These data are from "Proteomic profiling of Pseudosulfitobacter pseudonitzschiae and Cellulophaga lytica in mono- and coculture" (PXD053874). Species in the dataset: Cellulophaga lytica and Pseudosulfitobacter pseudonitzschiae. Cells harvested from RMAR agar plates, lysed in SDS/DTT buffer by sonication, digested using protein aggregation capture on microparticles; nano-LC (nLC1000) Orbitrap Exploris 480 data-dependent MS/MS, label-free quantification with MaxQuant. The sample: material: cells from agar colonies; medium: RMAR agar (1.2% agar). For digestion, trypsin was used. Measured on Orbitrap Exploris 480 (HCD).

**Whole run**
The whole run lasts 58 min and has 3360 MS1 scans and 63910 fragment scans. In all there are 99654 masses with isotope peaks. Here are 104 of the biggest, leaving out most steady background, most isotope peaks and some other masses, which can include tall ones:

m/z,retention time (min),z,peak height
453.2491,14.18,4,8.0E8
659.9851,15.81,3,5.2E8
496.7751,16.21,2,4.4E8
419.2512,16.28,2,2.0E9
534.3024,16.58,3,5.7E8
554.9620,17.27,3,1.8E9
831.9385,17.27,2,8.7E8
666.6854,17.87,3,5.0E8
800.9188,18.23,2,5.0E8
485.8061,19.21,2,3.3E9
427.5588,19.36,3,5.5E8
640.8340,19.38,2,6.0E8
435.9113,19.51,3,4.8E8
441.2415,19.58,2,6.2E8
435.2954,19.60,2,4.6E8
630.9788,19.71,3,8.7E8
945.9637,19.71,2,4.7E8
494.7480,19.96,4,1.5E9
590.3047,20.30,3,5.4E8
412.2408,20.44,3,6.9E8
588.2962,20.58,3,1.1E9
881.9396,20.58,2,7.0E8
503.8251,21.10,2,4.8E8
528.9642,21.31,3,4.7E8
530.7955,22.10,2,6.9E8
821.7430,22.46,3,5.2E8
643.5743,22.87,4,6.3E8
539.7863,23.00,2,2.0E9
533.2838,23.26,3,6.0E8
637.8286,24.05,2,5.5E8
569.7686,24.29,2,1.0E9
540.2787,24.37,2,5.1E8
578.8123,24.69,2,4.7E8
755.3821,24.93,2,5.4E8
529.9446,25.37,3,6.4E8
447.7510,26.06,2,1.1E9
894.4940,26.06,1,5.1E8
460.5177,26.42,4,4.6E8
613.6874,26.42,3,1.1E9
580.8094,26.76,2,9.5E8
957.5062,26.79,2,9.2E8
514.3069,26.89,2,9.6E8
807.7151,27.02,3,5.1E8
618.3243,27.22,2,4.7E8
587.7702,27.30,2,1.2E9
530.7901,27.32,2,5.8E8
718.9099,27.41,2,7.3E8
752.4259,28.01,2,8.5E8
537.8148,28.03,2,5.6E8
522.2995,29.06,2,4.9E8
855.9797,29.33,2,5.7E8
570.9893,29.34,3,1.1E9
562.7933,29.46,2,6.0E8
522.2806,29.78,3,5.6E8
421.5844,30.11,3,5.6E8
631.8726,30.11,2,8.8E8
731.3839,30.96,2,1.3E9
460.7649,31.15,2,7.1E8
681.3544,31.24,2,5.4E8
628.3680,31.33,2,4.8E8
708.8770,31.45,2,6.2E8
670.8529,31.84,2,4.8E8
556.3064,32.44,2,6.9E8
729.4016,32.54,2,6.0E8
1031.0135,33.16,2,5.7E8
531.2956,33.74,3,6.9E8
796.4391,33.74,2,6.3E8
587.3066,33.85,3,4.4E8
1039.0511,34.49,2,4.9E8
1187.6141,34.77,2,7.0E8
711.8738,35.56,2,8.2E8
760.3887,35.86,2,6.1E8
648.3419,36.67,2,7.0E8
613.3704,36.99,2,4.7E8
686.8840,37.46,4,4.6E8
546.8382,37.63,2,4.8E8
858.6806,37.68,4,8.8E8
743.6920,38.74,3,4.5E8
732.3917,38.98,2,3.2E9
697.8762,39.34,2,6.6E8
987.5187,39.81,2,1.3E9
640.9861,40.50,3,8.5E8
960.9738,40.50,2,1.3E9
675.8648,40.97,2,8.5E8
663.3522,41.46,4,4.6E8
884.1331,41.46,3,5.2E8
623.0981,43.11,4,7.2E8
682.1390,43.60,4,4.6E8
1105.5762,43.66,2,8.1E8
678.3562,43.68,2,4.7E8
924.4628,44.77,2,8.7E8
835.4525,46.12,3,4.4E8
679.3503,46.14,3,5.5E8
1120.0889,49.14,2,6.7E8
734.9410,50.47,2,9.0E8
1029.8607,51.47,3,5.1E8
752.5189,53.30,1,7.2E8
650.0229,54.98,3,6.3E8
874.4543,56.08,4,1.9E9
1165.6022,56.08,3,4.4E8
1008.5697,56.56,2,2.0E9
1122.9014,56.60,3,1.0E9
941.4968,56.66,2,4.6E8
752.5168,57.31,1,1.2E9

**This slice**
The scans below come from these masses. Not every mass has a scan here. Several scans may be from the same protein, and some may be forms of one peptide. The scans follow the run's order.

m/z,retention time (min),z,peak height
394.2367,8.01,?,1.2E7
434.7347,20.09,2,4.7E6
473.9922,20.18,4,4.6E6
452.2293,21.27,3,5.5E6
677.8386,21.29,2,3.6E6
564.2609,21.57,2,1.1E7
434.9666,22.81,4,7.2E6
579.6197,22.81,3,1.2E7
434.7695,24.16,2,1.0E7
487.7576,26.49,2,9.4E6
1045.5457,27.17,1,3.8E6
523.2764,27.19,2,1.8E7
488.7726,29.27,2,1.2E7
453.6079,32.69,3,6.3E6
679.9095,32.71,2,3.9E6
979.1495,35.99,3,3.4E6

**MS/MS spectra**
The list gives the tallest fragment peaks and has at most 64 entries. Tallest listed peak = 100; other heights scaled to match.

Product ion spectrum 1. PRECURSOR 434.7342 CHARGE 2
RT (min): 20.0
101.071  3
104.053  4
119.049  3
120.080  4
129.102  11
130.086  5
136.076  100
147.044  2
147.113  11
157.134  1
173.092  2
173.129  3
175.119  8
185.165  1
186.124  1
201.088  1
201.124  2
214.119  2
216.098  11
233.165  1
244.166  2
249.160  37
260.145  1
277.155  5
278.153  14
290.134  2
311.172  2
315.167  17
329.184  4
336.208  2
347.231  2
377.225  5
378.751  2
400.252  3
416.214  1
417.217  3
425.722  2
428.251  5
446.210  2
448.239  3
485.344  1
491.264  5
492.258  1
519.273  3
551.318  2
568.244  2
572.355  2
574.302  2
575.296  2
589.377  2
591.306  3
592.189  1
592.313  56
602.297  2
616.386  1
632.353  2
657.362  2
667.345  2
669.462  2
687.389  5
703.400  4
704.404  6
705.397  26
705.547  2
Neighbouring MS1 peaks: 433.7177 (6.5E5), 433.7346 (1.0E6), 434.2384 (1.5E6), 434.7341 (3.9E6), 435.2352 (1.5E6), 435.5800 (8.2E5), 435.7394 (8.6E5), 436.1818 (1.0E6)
Matched peaks: y(1) = 147.113 | y(2) = 278.153 | y(3) = 377.225 | y(4) = 491.264 | y(5) = 592.313 | y(6) = 705.397 | b(2) = 277.155 | y(1)-H2O = 129.102 | y(1)-NH3 = 130.086 | y(2)-H2O = 260.145 | y(5)-H2O = 574.302 | y(6)-H2O = 687.389 | a(2) = 249.160 | internal NV-CO = 186.124 | internal NV = 214.119 | internal TN = 216.098 | internal LTN-H2O = 311.172 | internal TNV = 315.167 | internal LTN = 329.184 | internal LTNV = 428.251 | internal TNVM = 446.210 | Imm-M = 104.053 | Imm-Y = 136.076
Interpretation: YLTNVMK
Assignment confidence: confident, 99%
From: VWFA domain-containing protein (Celly_1140, F0RFM0)

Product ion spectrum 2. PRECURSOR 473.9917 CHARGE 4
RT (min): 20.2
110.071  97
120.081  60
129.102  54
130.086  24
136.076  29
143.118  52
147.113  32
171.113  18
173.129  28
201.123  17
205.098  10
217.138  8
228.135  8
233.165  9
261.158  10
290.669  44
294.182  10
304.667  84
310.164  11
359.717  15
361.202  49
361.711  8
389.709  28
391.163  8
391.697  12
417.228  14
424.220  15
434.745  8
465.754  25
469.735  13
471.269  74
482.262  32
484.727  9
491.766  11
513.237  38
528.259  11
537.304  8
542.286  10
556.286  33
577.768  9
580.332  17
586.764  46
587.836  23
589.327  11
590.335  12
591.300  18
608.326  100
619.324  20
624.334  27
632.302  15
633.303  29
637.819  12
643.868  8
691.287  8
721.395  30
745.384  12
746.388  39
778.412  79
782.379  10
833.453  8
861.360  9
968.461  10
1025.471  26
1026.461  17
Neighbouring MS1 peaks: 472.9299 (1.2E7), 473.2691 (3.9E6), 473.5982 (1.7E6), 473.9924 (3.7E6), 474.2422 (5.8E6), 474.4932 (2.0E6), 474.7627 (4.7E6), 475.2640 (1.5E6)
Matched peaks: y(1) = 147.113 | y(2) = 294.182 | y(4) = 482.262 | y(5) = 619.324 | y(5) 2+ = 310.164 | y(6) = 782.379 | y(6) 2+ = 391.697 | y(8) 2+ = 484.727 | y(9) = 1025.471 | y(9) 2+ = 513.237 | b(4) = 471.269 | b(5) = 608.326 | b(5) 2+ = 304.667 | b(7) 2+ = 434.745 | b(9) 2+ = 491.766 | b(10) 2+ = 556.286 | b(11) 2+ = 637.819 | y(1)-H2O = 129.102 | y(1)-NH3 = 130.086 | y(10)-H2O 2+ = 577.768 | b(5)-NH3 = 591.300 | a(5) = 580.332 | parent-NH3 4+ = 469.735 | internal LS-CO = 173.129 | internal LS = 201.123 | internal FG = 205.098 | internal IF-CO = 233.165 | internal IF = 261.158 | internal FGGE = 391.163 | Imm-H = 110.071 | Imm-F = 120.081 | Imm-Y = 136.076
Interpretation: RLSNHIFGGEYHSTFK
Assignment confidence: confident, 99%
From: VWFA domain-containing protein (Celly_1140, F0RFM0)

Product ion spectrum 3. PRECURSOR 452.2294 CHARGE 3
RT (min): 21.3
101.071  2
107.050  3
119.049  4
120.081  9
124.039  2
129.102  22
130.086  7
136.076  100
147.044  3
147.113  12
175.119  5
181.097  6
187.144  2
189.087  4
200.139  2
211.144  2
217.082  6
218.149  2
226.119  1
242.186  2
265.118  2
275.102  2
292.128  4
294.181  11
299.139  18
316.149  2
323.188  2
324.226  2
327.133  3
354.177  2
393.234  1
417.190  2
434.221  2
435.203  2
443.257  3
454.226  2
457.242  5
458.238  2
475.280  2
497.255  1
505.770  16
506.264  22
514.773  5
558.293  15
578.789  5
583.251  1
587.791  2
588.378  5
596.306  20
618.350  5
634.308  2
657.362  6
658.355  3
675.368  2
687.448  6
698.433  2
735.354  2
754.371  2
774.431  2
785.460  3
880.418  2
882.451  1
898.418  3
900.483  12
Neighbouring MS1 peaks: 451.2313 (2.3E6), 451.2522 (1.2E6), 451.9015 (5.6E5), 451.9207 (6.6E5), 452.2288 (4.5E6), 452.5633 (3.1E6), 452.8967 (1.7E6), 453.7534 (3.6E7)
Matched peaks: y(1) = 147.113 | y(2) = 294.181 | y(3) = 457.242 | y(4) = 558.293 | y(5) = 657.362 | y(6) = 785.460 | y(6) 2+ = 393.234 | y(7) = 900.483 | y(8) 2+ = 514.773 | y(9) 2+ = 596.306 | b(2) = 327.133 | b(7) = 898.418 | y(1)-H2O = 129.102 | y(1)-NH3 = 130.086 | y(8)-H2O 2+ = 505.770 | y(8)-NH3 2+ = 506.264 | y(9)-NH3 2+ = 587.791 | b(7)-H2O = 880.418 | a(2) = 299.139 | internal TY = 265.118 | internal YQ = 292.128 | Imm-Q = 101.071 | Imm-F = 120.081 | Imm-Y = 136.076
Interpretation: YYQDKVTYFK
Assignment confidence: confident, 99%
From: VWFA domain-containing protein (Celly_1140, F0RFM0)

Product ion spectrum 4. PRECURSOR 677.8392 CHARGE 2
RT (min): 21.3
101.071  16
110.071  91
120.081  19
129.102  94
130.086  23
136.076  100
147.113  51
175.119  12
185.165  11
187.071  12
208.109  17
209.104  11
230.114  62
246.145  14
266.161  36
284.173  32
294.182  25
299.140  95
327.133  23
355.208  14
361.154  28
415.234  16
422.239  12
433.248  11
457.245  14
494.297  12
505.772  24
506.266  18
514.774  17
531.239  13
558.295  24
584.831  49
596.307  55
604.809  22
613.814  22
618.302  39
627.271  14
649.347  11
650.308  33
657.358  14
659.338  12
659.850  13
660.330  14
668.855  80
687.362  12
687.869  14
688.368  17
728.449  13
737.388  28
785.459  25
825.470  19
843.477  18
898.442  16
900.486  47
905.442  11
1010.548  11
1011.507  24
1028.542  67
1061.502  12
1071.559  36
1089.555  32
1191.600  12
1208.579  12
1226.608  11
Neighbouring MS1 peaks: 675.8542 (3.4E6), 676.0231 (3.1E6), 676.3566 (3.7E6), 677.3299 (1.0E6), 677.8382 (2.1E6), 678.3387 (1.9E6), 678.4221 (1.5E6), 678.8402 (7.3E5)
Same neutral mass as scan 3, at another charge and at about the same time. Recurring here: that scan's y(2), y(3), y(4), y(5), y(6), y(7), y(8) 2+ and y(9) 2+.
Matched peaks: y(1) = 147.113 | y(2) = 294.182 | y(3) = 457.245 | y(4) = 558.295 | y(5) = 657.358 | y(6) = 785.459 | y(7) = 900.486 | y(8) = 1028.542 | y(8) 2+ = 514.774 | y(9) = 1191.600 | y(9) 2+ = 596.307 | b(2) = 327.133 | b(7) = 898.442 | b(8) = 1061.502 | b(9) = 1208.579 | y(1)-H2O = 129.102 | y(1)-NH3 = 130.086 | y(8)-H2O = 1010.548 | y(8)-NH3 = 1011.507 | y(8)-H2O 2+ = 505.772 | y(8)-NH3 2+ = 506.266 | a(2) = 299.140 | Imm-Q = 101.071 | Imm-F = 120.081 | Imm-Y = 136.076
Interpretation: YYQDKVTYFK
Assignment confidence: confident, 99%
From: VWFA domain-containing protein (Celly_1140, F0RFM0)

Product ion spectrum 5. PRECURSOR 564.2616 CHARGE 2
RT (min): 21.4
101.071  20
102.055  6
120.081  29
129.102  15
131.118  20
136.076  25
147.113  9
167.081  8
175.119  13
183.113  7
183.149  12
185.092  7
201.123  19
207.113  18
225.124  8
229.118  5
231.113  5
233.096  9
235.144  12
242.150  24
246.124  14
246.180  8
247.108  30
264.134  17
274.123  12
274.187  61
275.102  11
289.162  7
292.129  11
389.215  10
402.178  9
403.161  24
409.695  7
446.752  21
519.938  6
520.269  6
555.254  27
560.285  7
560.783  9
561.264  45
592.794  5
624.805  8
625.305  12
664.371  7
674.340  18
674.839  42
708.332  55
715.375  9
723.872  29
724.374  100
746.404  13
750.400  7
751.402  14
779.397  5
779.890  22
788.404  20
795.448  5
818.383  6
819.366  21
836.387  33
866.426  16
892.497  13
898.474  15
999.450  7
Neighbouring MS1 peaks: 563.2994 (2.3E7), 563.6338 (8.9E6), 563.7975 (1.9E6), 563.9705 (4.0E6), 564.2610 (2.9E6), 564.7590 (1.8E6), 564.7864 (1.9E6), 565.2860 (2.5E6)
Matched peaks: y(1) = 175.119 | y(2) = 274.187 | y(3) = 389.215 | y(5) = 561.264 | y(6) = 708.332 | y(7) = 836.387 | y(8) = 999.450 | b(2) = 292.129 | y(7)-H2O = 818.383 | y(7)-NH3 = 819.366 | y(7)-H2O 2+ = 409.695 | b(2)-NH3 = 275.102 | b(3)-H2O = 402.178 | b(3)-NH3 = 403.161 | a(1) = 101.071 | a(2) = 264.134 | parent-H2O 2+ = 555.254 | Imm-F = 120.081 | Imm-Y = 136.076
Interpretation: QYQFGDDVR
Assignment confidence: confident, 99%
From: VWFA domain-containing protein (Celly_1140, F0RFM0)

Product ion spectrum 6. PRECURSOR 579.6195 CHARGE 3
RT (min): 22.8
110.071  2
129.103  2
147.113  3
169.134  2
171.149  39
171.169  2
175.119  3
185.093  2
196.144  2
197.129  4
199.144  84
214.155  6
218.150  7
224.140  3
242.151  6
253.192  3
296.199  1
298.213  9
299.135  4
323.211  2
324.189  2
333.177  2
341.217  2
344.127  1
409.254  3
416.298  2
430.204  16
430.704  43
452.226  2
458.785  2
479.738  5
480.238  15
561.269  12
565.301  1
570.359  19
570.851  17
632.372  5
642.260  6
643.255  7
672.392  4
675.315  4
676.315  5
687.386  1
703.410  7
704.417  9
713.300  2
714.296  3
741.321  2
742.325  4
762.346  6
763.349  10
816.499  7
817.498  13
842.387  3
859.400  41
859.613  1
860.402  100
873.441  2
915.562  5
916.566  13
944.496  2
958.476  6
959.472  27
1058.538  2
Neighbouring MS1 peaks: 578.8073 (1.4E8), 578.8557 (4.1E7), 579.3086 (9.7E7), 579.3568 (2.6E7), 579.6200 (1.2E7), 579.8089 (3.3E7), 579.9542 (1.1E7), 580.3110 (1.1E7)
Matched peaks: y(1) = 147.113 | b(4) = 452.226 | b(5) = 565.301 | y(1)-H2O = 129.103 | Imm-H = 110.071
Interpretation: LSNHIFGGEYHSTFK
Assignment confidence: doubtful, 35%
Next best: something unlisted, leaning, 65%
From: VWFA domain-containing protein (Celly_1140, F0RFM0), if the peptide is right
Apparently also in the isolation window: VVVPSNPMDAK [z=2] - b(2) = 199.144 | y(2) = 218.150 | b(3) = 298.213 | y(3) = 333.177 | y(5) = 561.269 | y(6) = 675.315 | y(7) = 762.346 | y(8) = 859.400

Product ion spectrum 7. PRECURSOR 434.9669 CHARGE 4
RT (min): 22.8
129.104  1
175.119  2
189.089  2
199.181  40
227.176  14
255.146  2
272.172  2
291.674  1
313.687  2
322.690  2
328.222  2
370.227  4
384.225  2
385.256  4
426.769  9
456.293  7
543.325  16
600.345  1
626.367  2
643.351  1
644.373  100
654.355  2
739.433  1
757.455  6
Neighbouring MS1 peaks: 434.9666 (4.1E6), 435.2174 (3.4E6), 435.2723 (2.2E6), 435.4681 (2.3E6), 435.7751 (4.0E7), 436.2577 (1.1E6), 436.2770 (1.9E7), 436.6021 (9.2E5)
Matched peaks: none
Interpretation: none found
Several fragments fit a peptide of similar m/z: LITSALPR [z=2] - y(1) = 175.119 | b(2) = 227.176 | y(2) = 272.172 | b(3) = 328.222 | y(3) = 385.256 | y(4) = 456.293 | y(5) = 543.325 | y(6) = 644.373 | y(7) = 757.455

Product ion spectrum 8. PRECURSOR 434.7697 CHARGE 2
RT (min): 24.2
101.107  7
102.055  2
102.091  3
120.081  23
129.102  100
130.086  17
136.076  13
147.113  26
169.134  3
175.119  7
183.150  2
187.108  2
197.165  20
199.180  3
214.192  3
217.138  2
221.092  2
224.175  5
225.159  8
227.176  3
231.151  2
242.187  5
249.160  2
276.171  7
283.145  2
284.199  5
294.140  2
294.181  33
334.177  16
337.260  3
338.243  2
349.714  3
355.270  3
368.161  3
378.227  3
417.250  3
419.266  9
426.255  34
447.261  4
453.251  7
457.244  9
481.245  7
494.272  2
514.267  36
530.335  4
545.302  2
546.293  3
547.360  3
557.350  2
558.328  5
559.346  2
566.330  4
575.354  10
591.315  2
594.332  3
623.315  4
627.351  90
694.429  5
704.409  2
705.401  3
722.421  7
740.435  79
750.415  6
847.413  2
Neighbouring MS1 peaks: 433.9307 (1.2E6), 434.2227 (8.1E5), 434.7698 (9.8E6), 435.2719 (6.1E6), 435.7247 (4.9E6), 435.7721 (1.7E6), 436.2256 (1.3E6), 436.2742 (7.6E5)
Matched peaks: y(1) = 147.113 | y(2) = 294.181 | y(3) = 457.244 | y(4) = 514.267 | y(5) = 627.351 | y(6) = 740.435 | b(2) = 242.187 | b(3) = 355.270 | b(5) = 575.354 | b(6) = 722.421 | y(1)-H2O = 129.102 | y(1)-NH3 = 130.086 | y(2)-H2O = 276.171 | b(2)-H2O = 224.175 | b(2)-NH3 = 225.159 | b(3)-H2O = 337.260 | b(3)-NH3 = 338.243 | b(5)-H2O = 557.350 | b(5)-NH3 = 558.328 | b(6)-H2O = 704.409 | b(6)-NH3 = 705.401 | a(1) = 101.107 | a(2) = 214.192 | a(5) = 547.360 | a(6) = 694.429 | parent-NH3 2+ = 426.255 | internal LL-CO = 199.180 | internal GY = 221.092 | internal LL = 227.176 | internal LLG = 284.199 | internal LGY = 334.177 | internal GYF = 368.161 | internal LLGY = 447.261 | internal LGYF = 481.245 | Imm-F = 120.081 | Imm-Y = 136.076
Interpretation: KLLGYFK
Assignment confidence: confident, 99%
From: VWFA domain-containing protein (Celly_1140, F0RFM0)

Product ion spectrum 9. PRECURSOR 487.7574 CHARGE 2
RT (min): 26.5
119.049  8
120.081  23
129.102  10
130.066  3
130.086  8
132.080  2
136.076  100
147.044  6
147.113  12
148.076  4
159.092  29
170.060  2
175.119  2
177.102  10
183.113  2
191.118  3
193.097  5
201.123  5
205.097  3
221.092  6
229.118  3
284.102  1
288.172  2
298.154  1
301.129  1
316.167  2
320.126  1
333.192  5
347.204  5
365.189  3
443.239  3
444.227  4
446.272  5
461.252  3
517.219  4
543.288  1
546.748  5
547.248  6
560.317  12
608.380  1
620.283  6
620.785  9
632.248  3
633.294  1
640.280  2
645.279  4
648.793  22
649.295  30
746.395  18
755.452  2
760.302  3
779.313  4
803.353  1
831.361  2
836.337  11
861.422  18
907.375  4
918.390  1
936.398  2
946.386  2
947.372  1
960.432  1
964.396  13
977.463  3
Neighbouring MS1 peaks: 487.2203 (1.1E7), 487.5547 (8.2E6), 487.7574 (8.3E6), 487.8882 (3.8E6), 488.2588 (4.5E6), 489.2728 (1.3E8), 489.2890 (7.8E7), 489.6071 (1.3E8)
Matched peaks: y(1) = 175.119 | y(3) = 347.204 | y(4) = 446.272 | y(5) = 560.317 | y(6) = 746.395 | y(7) = 861.422 | b(2) = 229.118 | y(5)-NH3 = 543.288 | y(6)-NH3 2+ = 365.189 | a(2) = 201.123 | Imm-W = 159.092
Interpretation: IDWNVTAR
Assignment confidence: confident, 99%
From: VWFA domain-containing protein (Celly_1140, F0RFM0)

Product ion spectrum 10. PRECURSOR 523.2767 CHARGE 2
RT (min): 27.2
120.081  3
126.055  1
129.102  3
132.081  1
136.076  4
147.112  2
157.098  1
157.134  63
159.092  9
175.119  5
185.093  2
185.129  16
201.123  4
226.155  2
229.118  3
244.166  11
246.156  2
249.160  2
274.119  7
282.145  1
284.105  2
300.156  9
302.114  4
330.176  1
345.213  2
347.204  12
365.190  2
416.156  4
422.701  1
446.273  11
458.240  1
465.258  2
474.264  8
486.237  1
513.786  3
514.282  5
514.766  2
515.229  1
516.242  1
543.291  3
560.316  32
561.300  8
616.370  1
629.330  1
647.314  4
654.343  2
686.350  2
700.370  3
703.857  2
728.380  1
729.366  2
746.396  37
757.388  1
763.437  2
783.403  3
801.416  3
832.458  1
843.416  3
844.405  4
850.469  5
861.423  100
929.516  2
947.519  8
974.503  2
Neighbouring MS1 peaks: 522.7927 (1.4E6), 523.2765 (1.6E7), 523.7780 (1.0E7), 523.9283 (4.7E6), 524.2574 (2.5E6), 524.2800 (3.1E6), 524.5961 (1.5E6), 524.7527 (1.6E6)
Relative to scan 9, this peptide measures about 71.04 Da heavier. Recurring here: scan 9's y(1), y(3), y(4), y(5), y(6) and y(7). Moved by the same mass: that scan's b(2) to 300.156 (b(3) here).
Matched peaks: y(1) = 175.119 | y(2) = 246.156 | y(3) = 347.204 | y(4) = 446.273 | y(5) = 560.316 | y(6) = 746.396 | y(7) = 861.423 | y(8) = 974.503 | b(2) = 185.129 | b(3) = 300.156 | b(4) = 486.237 | y(3)-NH3 = 330.176 | y(5)-NH3 = 543.291 | y(6)-H2O = 728.380 | y(6)-NH3 = 729.366 | y(6)-NH3 2+ = 365.190 | y(7)-H2O = 843.416 | y(7)-NH3 2+ = 422.701 | b(3)-H2O = 282.145 | a(2) = 157.134 | a(4) = 458.240 | parent-NH3 2+ = 514.766 | internal VT = 201.123 | internal ID = 229.118 | internal DW-CO = 274.119 | internal DW = 302.114 | internal DWN = 416.156 | internal DWNV = 515.229 | Imm-W = 159.092
Interpretation: AIDWNVTAR
Assignment confidence: confident, 99%
From: VWFA domain-containing protein (Celly_1140, F0RFM0)

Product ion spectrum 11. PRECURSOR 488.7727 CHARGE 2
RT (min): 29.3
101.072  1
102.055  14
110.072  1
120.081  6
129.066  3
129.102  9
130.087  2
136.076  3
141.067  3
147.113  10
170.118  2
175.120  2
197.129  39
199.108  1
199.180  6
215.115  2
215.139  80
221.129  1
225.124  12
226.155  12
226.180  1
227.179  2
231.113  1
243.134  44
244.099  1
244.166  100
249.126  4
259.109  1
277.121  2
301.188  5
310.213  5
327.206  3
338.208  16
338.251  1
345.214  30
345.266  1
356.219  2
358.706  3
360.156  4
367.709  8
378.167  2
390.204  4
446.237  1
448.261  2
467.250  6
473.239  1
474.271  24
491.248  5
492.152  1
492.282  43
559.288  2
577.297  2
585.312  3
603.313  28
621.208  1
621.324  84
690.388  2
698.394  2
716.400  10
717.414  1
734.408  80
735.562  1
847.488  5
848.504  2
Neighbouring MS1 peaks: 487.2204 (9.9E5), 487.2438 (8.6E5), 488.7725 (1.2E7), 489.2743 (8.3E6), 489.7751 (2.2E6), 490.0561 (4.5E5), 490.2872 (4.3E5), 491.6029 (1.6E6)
Matched peaks: y(1) = 147.113 | y(2) = 244.166 | y(3) = 345.214 | y(4) = 492.282 | y(5) = 621.324 | y(6) = 734.408 | y(6) 2+ = 367.709 | y(7) = 847.488 | b(2) = 243.134 | b(3) = 356.219 | y(1)-H2O = 129.102 | y(1)-NH3 = 130.087 | y(2)-H2O = 226.155 | y(3)-H2O = 327.206 | y(4)-H2O = 474.271 | y(5)-H2O = 603.313 | y(6)-H2O = 716.400 | y(6)-H2O 2+ = 358.706 | b(2)-H2O = 225.124 | b(3)-H2O = 338.208 | b(4)-H2O = 467.250 | a(1) = 102.055 | a(2) = 215.139 | internal TP = 199.108 | internal FT-CO = 221.129 | internal FT-H2O = 231.113 | internal FT = 249.126 | internal EFT-H2O = 360.156 | internal EFT = 378.167 | internal LEF = 390.204 | internal LEFT = 491.248 | Imm-F = 120.081
Interpretation: ELLEFTPK
Assignment confidence: confident, 99%
From: VWFA domain-containing protein (Celly_1140, F0RFM0)

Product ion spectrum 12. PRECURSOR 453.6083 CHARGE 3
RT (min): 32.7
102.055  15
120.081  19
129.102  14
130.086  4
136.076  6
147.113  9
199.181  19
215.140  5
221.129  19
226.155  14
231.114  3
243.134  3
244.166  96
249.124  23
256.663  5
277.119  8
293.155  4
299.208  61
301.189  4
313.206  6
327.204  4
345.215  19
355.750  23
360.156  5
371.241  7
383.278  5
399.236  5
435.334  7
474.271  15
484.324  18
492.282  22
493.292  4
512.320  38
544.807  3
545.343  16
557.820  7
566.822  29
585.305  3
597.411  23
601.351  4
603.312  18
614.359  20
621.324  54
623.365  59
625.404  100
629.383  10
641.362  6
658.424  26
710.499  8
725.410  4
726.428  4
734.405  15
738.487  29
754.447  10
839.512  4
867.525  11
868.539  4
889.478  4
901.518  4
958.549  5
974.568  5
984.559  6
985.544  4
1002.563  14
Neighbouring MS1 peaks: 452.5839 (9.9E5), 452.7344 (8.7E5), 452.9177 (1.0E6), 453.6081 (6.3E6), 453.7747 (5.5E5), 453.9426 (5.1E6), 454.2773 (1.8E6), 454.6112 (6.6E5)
Against scan 11, this peptide measures about 382.27 Da heavier. The peaks in common include that scan's y(1), y(2), y(3), y(4), y(5) and y(6). Moved by the same mass: scan 11's b(2) to 625.404 (b(5) here), b(3) to 738.487 (b(6) here).
Matched peaks: y(1) = 147.113 | y(2) = 244.166 | y(3) = 345.215 | y(4) = 492.282 | y(5) = 621.324 | y(6) = 734.405 | y(9) 2+ = 566.822 | y(10) 2+ = 623.365 | b(3) = 383.278 | b(4) = 512.320 | b(4) 2+ = 256.663 | b(5) = 625.404 | b(5) 2+ = 313.206 | b(6) = 738.487 | b(7) = 867.525 | y(1)-H2O = 129.102 | y(1)-NH3 = 130.086 | y(2)-H2O = 226.155 | y(3)-H2O = 327.204 | y(4)-H2O = 474.271 | y(5)-H2O = 603.312 | y(9)-H2O 2+ = 557.820 | y(10)-H2O 2+ = 614.359 | a(2) = 199.181 | a(4) = 484.324 | a(5) = 597.411 | internal EL-CO = 215.140 | internal FT-CO = 221.129 | internal FT-H2O = 231.114 | internal EL = 243.134 | internal FT = 249.124 | internal EF = 277.119 | internal IRE = 399.236 | Imm-E = 102.055 | Imm-F = 120.081
Interpretation: IIRELLEFTPK
Assignment confidence: confident, 99%
From: VWFA domain-containing protein (Celly_1140, F0RFM0)

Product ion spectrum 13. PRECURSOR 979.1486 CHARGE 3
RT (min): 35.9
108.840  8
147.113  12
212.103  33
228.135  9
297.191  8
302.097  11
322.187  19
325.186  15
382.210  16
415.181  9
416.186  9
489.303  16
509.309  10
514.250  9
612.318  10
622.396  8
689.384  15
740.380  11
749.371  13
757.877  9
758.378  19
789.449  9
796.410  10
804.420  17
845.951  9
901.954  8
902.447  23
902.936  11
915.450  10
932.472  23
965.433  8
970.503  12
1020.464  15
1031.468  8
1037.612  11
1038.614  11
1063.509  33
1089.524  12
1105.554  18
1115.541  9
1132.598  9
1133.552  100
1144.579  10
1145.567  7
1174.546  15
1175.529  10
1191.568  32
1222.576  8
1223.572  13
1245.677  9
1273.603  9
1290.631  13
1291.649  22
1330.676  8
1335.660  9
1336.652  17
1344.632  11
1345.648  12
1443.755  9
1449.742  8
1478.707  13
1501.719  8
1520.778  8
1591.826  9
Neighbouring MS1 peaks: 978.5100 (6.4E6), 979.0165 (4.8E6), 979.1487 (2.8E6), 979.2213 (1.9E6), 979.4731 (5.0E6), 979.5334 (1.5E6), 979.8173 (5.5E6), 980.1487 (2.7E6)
Matched peaks: y(1) = 147.113 | y(5) = 489.303 | y(7) = 689.384 | y(8) = 804.420 | y(9) = 932.472 | y(10) = 1063.509 | y(11) = 1191.568 | y(12) = 1290.631 | y(14) = 1478.707 | y(17) 2+ = 901.954 | b(8) = 1020.464 | b(9) = 1133.552 | b(11) = 1344.632 | b(13) 2+ = 757.877 | y(9)-NH3 = 915.450 | y(11)-NH3 = 1174.546 | y(12)-NH3 = 1273.603 | b(9)-H2O = 1115.541 | b(13)-NH3 2+ = 749.371 | a(9) = 1105.554 | internal PN = 212.103 | internal NI = 228.135 | internal IPN = 325.186 | internal PNIG = 382.210 | internal PNIGMV = 612.318
Interpretation: IFDEREETIPNIGMVQMQDAETGAIK
Assignment confidence: confident, 99%
From: VWFA domain-containing protein (Celly_1140, F0RFM0)
Apparently also in the isolation window: GPIVAAILEKDNAVEDFR [z=2] - y(2) = 322.187 | b(6) = 509.309 | b(7) = 622.396 | y(8) = 965.433 | y(10) = 1222.576 | y(11) = 1335.660

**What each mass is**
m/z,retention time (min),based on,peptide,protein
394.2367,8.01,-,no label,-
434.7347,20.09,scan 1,YLTNVMK,VWFA domain-containing protein (F0RFM0)
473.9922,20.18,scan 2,RLSNHIFGGEYHSTFK,VWFA domain-containing protein (F0RFM0)
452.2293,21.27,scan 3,YYQDKVTYFK,VWFA domain-containing protein (F0RFM0)
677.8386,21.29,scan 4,YYQDKVTYFK,VWFA domain-containing protein (F0RFM0)
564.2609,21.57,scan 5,QYQFGDDVR,VWFA domain-containing protein (F0RFM0)
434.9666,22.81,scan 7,no label,-
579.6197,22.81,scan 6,LSNHIFGGEYHSTFK (only a guess),"VWFA domain-containing protein (F0RFM0), if the peptide is right"
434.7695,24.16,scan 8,KLLGYFK,VWFA domain-containing protein (F0RFM0)
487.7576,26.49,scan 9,IDWNVTAR,VWFA domain-containing protein (F0RFM0)
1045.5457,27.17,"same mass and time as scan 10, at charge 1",AIDWNVTAR,VWFA domain-containing protein (F0RFM0)
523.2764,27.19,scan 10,AIDWNVTAR,VWFA domain-containing protein (F0RFM0)
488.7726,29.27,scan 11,ELLEFTPK,VWFA domain-containing protein (F0RFM0)
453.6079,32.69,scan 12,IIRELLEFTPK,VWFA domain-containing protein (F0RFM0)
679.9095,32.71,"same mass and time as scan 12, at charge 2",IIRELLEFTPK,VWFA domain-containing protein (F0RFM0)
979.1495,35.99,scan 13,IFDEREETIPNIGMVQMQDAETGAIK,VWFA domain-containing protein (F0RFM0)

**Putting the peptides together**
- Scans 1, 2, 3, 4, 5, 8, 9, 10, 11, 12 and 13: 10 peptides of VWFA domain-containing protein (Celly_1140, F0RFM0). These scans cover residues 19-34, 45-62, 145-155, 167-173, 207-232, 248-257 and 279-285 of its 288 residues. Scan 6 may belong here too.